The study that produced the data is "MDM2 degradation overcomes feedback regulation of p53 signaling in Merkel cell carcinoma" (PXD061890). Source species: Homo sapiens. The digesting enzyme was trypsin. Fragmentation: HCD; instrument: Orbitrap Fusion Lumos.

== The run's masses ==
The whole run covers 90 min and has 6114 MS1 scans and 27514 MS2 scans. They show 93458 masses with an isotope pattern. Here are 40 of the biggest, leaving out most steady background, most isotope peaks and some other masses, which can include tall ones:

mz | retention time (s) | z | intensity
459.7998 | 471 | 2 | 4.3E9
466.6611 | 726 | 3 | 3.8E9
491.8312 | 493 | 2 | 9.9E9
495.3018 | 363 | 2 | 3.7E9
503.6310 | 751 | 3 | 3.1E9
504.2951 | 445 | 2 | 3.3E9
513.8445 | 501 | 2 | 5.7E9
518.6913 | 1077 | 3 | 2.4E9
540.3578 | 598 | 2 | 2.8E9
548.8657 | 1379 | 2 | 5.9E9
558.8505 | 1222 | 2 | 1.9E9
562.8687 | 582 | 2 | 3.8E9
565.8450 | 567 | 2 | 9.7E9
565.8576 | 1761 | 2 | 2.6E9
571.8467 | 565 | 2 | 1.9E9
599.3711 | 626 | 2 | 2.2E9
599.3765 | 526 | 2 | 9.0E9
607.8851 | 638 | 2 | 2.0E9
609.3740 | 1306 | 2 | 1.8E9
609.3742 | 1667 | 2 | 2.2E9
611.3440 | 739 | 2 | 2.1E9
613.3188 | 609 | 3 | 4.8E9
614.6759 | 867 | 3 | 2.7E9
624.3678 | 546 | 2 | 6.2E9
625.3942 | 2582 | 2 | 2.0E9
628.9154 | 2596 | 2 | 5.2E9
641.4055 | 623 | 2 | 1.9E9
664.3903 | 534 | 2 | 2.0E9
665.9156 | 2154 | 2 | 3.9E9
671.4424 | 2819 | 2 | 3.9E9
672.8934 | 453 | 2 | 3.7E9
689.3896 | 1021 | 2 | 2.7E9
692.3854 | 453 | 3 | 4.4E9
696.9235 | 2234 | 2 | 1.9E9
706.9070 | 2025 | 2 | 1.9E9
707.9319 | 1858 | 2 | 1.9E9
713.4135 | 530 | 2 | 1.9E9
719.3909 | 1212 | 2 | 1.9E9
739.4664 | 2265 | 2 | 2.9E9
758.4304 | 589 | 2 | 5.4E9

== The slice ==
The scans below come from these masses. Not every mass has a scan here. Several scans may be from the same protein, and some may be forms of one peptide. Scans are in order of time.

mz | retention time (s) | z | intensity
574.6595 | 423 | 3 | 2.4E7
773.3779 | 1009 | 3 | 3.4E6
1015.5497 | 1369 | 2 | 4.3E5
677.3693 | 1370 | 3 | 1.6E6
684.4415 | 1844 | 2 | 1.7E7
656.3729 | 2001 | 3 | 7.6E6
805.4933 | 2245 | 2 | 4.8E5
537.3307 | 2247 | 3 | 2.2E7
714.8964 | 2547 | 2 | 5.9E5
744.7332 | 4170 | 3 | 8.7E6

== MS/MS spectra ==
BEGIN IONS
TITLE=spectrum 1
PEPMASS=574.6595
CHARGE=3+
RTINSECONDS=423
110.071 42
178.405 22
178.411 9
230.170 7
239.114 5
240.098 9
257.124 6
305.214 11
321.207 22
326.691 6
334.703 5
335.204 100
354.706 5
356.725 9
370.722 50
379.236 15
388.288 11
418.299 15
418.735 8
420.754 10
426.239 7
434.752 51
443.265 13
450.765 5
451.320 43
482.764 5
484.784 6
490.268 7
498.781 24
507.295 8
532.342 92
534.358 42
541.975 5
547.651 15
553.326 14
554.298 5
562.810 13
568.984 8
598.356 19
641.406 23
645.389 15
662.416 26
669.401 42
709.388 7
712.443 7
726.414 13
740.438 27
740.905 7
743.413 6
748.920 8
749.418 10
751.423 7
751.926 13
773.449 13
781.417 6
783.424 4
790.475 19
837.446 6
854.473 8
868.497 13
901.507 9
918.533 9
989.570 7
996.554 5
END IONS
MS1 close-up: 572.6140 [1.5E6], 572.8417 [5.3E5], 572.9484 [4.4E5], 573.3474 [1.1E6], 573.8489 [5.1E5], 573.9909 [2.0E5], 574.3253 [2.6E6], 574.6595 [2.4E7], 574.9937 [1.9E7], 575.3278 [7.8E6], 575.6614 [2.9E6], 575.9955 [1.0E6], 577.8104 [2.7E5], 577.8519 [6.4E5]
Top candidate: (tmtpro)-LNHAQQQM(ox)K(tmtpro) - confident
Explained peaks:
m/z 451.320: y1 +K(tmtpro)
m/z 598.356: y2 +M(ox)
m/z 726.414: y3 +Q
m/z 854.473: y4 +Q
m/z 418.299: b1 +(tmtpro)-L
m/z 532.342: b2 +N
m/z 669.401: b3 +H
m/z 335.204: b3++
m/z 740.438: b4 +A
m/z 370.722: b4++
m/z 868.497: b5 +Q
m/z 434.752: b5++
m/z 996.554: b6 +Q
m/z 498.781: b6++
m/z 562.810: b7++ +Q
m/z 534.358: y2-CH4SO
m/z 662.416: y3-CH4SO
m/z 709.388: y3-NH3
m/z 790.475: y4-CH4SO
m/z 837.446: y4-NH3
m/z 918.533: y5-CH4SO
m/z 989.570: y6-CH4SO
m/z 326.691: b3-NH3++
m/z 426.239: b5-NH3++
m/z 490.268: b6-NH3++
m/z 554.298: b7-NH3++
m/z 641.406: a3
m/z 712.443: a4
m/z 553.326: p-CH4SO+++
m/z 568.984: p-NH3+++
m/z 257.124: internal QQ
m/z 110.071: imm. H
m/z 305.214: whole tag

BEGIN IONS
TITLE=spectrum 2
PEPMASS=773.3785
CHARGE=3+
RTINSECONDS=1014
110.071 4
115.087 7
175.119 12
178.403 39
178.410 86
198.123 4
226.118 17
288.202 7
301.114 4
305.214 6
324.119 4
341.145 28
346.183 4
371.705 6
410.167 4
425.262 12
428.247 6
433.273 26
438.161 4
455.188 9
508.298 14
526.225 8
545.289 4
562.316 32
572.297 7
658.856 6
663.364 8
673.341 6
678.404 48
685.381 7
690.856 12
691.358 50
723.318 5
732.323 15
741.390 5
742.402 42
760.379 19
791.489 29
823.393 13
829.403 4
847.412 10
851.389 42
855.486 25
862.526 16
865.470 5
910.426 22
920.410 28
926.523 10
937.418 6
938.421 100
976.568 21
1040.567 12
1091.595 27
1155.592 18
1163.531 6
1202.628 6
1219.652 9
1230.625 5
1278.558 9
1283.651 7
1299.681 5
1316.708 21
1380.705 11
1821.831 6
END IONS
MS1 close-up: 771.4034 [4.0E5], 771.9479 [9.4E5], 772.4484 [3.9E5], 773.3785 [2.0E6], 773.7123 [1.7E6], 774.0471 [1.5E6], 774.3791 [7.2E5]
Top candidate: (tmtpro)-QEEC(cam)SPQDNALGLM(ox)HLR - confident
Explained peaks:
m/z 175.119: y1 +R
m/z 288.202: y2 +L
m/z 425.262: y3 +H
m/z 572.297: y4 +M(ox)
m/z 685.381: y5 +L
m/z 742.402: y6 +G
m/z 371.705: y6++
m/z 855.486: y7 +L
m/z 428.247: y7++
m/z 926.523: y8 +A
m/z 1040.567: y9 +N
m/z 1155.592: y10 +D
m/z 1283.651: y11 +Q
m/z 1380.705: y12 +P
m/z 690.856: y12++
m/z 433.273: b1 +(tmtpro)-Q
m/z 562.316: b2 +E
m/z 691.358: b3 +E
m/z 851.389: b4 +C(cam)
m/z 938.421: b5 +S
m/z 1163.531: b7 +PQ
m/z 1278.558: b8 +D
m/z 508.298: y4-CH4SO
m/z 678.404: y6-CH4SO
m/z 791.489: y7-CH4SO
m/z 862.526: y8-CH4SO
m/z 976.568: y9-CH4SO
m/z 1091.595: y10-CH4SO
m/z 1219.652: y11-CH4SO
m/z 1316.708: y12-CH4SO
m/z 658.856: y12-CH4SO++
m/z 545.289: b2-NH3
m/z 673.341: b3-H2O
m/z 920.410: b5-H2O
m/z 663.364: a3
m/z 823.393: a4
m/z 910.426: a5
m/z 198.123: internal PQ-CO
m/z 226.118: internal PQ
m/z 301.114: internal DNA
m/z 341.145: internal PQD
m/z 455.188: internal PQDN
m/z 526.225: internal PQDNA
m/z 110.071: imm. H
m/z 305.214: whole tag

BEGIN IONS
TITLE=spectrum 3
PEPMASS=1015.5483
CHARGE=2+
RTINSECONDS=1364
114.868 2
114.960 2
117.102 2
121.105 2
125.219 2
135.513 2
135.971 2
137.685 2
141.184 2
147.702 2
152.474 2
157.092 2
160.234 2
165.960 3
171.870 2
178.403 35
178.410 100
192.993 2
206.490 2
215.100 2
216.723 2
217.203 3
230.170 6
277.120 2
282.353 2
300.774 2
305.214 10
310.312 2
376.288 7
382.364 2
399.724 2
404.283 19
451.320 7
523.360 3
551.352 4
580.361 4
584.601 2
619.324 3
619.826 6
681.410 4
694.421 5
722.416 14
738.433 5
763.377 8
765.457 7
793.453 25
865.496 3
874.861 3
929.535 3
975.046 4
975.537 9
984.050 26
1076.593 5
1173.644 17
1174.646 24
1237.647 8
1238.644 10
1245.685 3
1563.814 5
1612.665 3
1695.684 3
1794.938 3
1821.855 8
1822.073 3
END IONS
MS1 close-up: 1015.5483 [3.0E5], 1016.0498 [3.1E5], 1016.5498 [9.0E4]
Top candidate: (tmtpro)-VFGNAPPNTM(ox)TEK(tmtpro) - confident
Explained peaks:
m/z 451.320: y1 +K(tmtpro)
m/z 580.361: y2 +E
m/z 681.410: y3 +T
m/z 1237.647: y8
m/z 619.324: y8++
m/z 404.283: b1 +(tmtpro)-V
m/z 551.352: b2 +F
m/z 722.416: b4 +GN
m/z 793.453: b5 +A
m/z 865.496: y5-CH4SO
m/z 1076.593: y7-CH4SO
m/z 1173.644: y8-CH4SO
m/z 376.288: a1
m/z 523.360: a2
m/z 694.421: a4
m/z 765.457: a5
m/z 305.214: whole tag
m/z 1174.646: y8-CH4SO iso1
m/z 1238.644: y8 iso1

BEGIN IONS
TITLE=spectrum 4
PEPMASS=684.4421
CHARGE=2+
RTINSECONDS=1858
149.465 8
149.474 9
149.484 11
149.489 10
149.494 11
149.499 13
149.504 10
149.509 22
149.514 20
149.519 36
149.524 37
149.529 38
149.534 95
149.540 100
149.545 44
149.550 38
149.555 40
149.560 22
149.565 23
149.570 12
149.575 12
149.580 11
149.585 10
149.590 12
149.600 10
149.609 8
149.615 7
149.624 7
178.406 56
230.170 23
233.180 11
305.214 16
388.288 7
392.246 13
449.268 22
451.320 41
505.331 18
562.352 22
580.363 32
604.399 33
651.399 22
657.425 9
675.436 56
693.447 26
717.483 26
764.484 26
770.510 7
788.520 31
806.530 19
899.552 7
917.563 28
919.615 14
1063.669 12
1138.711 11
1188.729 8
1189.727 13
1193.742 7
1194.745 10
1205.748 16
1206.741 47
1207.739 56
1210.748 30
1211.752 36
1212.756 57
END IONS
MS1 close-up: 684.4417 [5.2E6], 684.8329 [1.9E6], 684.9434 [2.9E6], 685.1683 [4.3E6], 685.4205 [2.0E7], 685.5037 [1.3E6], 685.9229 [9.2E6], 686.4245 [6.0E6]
Top candidate: (tmtpro)-SLVLAEK(tmtpro) - confident
Explained peaks:
m/z 451.320: y1 +K(tmtpro)
m/z 580.363: y2 +E
m/z 651.399: y3 +A
m/z 764.484: y4 +L
m/z 392.246: b1 +(tmtpro)-S
m/z 505.331: b2 +L
m/z 604.399: b3 +V
m/z 717.483: b4 +L
m/z 788.520: b5 +A
m/z 917.563: b6 +E
m/z 562.352: y2-H2O
m/z 770.510: b5-H2O
m/z 899.552: b6-H2O
m/z 675.436: p-H2O++
m/z 305.214: whole tag

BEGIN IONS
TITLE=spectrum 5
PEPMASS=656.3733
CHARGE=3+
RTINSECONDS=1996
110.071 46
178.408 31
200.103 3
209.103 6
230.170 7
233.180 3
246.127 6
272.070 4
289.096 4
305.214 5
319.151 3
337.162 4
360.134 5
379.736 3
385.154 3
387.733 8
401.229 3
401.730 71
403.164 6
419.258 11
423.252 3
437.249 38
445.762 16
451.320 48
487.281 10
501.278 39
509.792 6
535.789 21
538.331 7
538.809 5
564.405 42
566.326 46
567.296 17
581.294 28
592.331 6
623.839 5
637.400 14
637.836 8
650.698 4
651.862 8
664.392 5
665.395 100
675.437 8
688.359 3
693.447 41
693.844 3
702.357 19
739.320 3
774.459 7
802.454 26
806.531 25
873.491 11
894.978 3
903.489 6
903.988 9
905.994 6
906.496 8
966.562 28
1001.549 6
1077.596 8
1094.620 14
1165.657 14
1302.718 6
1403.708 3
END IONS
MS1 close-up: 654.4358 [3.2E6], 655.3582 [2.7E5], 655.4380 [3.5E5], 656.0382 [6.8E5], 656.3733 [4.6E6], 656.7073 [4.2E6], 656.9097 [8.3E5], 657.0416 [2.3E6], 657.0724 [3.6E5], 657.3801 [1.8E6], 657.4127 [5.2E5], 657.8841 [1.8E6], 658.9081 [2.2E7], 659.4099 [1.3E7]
Top candidate: (tmtpro)-NFVHAQC(cam)LELK(tmtpro) - confident
Explained peaks:
m/z 451.320: y1 +K(tmtpro)
m/z 564.405: y2 +L
m/z 693.447: y3 +E
m/z 806.531: y4 +L
m/z 966.562: y5 +C(cam)
m/z 1094.620: y6 +Q
m/z 1165.657: y7 +A
m/z 1302.718: y8 +H
m/z 651.862: y8++
m/z 419.258: b1 +(tmtpro)-N
m/z 566.326: b2 +F
m/z 665.395: b3 +V
m/z 802.454: b4 +H
m/z 401.730: b4++
m/z 873.491: b5 +A
m/z 437.249: b5++
m/z 1001.549: b6 +Q
m/z 501.278: b6++
m/z 581.294: b7++ +C(cam)
m/z 637.836: b8++ +L
m/z 1403.708: b9 +E
m/z 702.357: b9++
m/z 675.437: y3-H2O
m/z 1077.596: y6-NH3
m/z 538.809: y6-H2O++
m/z 693.844: b9-NH3++
m/z 538.331: a2
m/z 637.400: a3
m/z 774.459: a4
m/z 650.698: p-NH3+++
m/z 200.103: internal AQ
m/z 209.103: internal HA
m/z 289.096: internal QC(cam)
m/z 337.162: internal HAQ
m/z 360.134: internal AQC(cam)
m/z 385.154: internal C(cam)LE-H2O
m/z 403.164: internal C(cam)LE
m/z 110.071: imm. H
m/z 305.214: whole tag

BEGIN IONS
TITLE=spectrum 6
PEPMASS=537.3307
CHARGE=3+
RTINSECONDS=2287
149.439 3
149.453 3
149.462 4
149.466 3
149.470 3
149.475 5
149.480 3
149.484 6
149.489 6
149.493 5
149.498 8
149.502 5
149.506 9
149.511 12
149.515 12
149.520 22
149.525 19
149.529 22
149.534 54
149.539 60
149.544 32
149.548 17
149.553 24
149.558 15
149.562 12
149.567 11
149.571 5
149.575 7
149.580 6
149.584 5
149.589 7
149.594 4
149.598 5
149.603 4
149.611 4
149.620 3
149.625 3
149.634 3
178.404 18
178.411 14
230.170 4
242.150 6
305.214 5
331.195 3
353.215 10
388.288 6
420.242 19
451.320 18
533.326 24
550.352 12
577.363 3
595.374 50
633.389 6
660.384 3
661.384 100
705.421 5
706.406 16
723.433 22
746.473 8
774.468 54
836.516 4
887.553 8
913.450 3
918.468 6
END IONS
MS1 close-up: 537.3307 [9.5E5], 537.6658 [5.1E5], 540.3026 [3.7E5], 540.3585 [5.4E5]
Top candidate: (tmtpro)-DLQLLQGSK(tmtpro) - confident
Explained peaks:
m/z 451.320: y1 +K(tmtpro)
m/z 595.374: y3 +GS
m/z 723.433: y4 +Q
m/z 836.516: y5 +L
m/z 420.242: b1 +(tmtpro)-D
m/z 533.326: b2 +L
m/z 661.384: b3 +Q
m/z 774.468: b4 +L
m/z 887.553: b5 +L
m/z 577.363: y3-H2O
m/z 705.421: y4-H2O
m/z 706.406: y4-NH3
m/z 353.215: y4-H2O++
m/z 633.389: a3
m/z 746.473: a4
m/z 305.214: whole tag

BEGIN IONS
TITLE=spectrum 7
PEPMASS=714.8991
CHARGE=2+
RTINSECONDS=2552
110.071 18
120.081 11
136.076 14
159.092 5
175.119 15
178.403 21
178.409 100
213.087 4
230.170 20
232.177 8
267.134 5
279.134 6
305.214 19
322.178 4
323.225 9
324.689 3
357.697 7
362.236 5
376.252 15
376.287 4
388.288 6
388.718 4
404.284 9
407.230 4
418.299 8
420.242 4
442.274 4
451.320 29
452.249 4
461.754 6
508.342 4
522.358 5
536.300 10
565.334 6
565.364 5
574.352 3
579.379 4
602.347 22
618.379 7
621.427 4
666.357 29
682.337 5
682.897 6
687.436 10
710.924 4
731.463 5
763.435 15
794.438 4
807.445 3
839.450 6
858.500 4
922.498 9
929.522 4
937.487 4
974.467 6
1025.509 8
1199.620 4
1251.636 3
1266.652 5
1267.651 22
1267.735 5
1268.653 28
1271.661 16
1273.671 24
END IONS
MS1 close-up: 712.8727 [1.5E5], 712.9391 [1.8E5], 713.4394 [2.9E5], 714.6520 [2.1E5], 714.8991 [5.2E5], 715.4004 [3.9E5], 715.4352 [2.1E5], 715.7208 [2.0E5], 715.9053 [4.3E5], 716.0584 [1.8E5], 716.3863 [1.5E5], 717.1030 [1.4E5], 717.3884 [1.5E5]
Top candidate: (tmtpro)-VMLDLQSYR - probable
Explained peaks:
m/z 175.119: y1 +R
m/z 666.357: y5
m/z 1025.509: y8 +MLD
m/z 404.284: b1 +(tmtpro)-V
m/z 763.435: b4 +MLD
m/z 858.500: b5-H2O
m/z 376.287: a1
m/z 136.076: imm. Y
m/z 305.214: whole tag

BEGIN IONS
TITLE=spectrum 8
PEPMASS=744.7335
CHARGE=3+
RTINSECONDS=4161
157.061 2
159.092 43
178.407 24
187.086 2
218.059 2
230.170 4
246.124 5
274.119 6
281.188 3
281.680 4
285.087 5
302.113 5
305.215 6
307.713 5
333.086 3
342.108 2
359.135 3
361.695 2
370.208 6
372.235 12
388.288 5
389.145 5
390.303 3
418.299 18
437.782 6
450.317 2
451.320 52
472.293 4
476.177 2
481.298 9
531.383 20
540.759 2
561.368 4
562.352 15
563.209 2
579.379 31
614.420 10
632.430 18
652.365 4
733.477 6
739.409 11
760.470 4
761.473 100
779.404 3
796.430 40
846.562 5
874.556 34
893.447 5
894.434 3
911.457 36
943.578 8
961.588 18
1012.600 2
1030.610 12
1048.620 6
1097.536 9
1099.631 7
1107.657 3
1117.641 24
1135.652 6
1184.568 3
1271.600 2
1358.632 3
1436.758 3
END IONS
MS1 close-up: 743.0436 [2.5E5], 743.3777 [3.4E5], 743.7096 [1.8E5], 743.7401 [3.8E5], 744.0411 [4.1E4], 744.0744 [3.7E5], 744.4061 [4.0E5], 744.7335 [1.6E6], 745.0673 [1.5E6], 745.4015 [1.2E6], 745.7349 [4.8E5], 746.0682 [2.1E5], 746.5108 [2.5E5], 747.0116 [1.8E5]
Top candidate: (tmtpro)-LLTEISSSWDGC(cam)QK(tmtpro) - confident
Explained peaks:
m/z 451.320: y1 +K(tmtpro)
m/z 579.379: y2 +Q
m/z 739.409: y3 +C(cam)
m/z 370.208: y3++
m/z 796.430: y4 +G
m/z 911.457: y5 +D
m/z 1097.536: y6 +W
m/z 1184.568: y7 +S
m/z 1271.600: y8 +S
m/z 1358.632: y9 +S
m/z 418.299: b1 +(tmtpro)-L
m/z 531.383: b2 +L
m/z 632.430: b3 +T
m/z 761.473: b4 +E
m/z 874.556: b5 +I
m/z 961.588: b6 +S
m/z 1048.620: b7 +S
m/z 1135.652: b8 +S
m/z 1436.758: b10 +WD
m/z 561.368: y2-H2O
m/z 562.352: y2-NH3
m/z 281.680: y2-NH3++
m/z 361.695: y3-NH3++
m/z 779.404: y4-NH3
m/z 893.447: y5-H2O
m/z 894.434: y5-NH3
m/z 540.759: y6-NH3++
m/z 614.420: b3-H2O
m/z 943.578: b6-H2O
m/z 1030.610: b7-H2O
m/z 1117.641: b8-H2O
m/z 390.303: a1
m/z 733.477: a4
m/z 846.562: a5
m/z 1107.657: a8
m/z 218.059: internal GC(cam)
m/z 246.124: internal SW-CO
m/z 274.119: internal SW
m/z 302.113: internal WD
m/z 333.086: internal DGC(cam)
m/z 359.135: internal WDG
m/z 389.145: internal SWD
m/z 476.177: internal SSWD
m/z 159.092: imm. W
m/z 305.215: whole tag

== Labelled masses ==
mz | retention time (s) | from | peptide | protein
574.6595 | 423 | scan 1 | (tmtpro)-LNHAQQQM(ox)K(tmtpro) | MDN1
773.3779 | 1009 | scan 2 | (tmtpro)-QEEC(cam)SPQDNALGLM(ox)HLR | WDFY3
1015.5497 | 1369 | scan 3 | (tmtpro)-VFGNAPPNTM(ox)TEK(tmtpro) | WDFY3
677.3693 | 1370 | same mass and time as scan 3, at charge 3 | (tmtpro)-VFGNAPPNTM(ox)TEK(tmtpro) | WDFY3
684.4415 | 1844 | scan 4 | (tmtpro)-SLVLAEK(tmtpro) | MDN1
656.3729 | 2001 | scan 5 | (tmtpro)-NFVHAQC(cam)LELK(tmtpro) | MDN1
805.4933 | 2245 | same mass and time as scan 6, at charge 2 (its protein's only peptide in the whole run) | (tmtpro)-DLQLLQGSK(tmtpro) | FANCI (rests on one peptide)
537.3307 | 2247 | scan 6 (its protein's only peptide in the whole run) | (tmtpro)-DLQLLQGSK(tmtpro) | FANCI (rests on one peptide)
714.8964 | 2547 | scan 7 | (tmtpro)-VMLDLQSYR | MDN1
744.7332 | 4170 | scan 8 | (tmtpro)-LLTEISSSWDGC(cam)QK(tmtpro) | MDN1

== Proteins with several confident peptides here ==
- Scans 1, 4, 5, 7 and 8: 5 peptides of Midasin (MDN1, Q9NU22). These scans cover residues 800-808, 1249-1257, 1490-1496, 2884-2894 and 4181-4194 of its 5596 residues.
- Scans 2 and 3: 2 peptides of WD repeat and FYVE domain-containing protein 3 (WDFY3, Q8IZQ1). These scans cover residues 13-29 and 61-73 of its 3526 residues.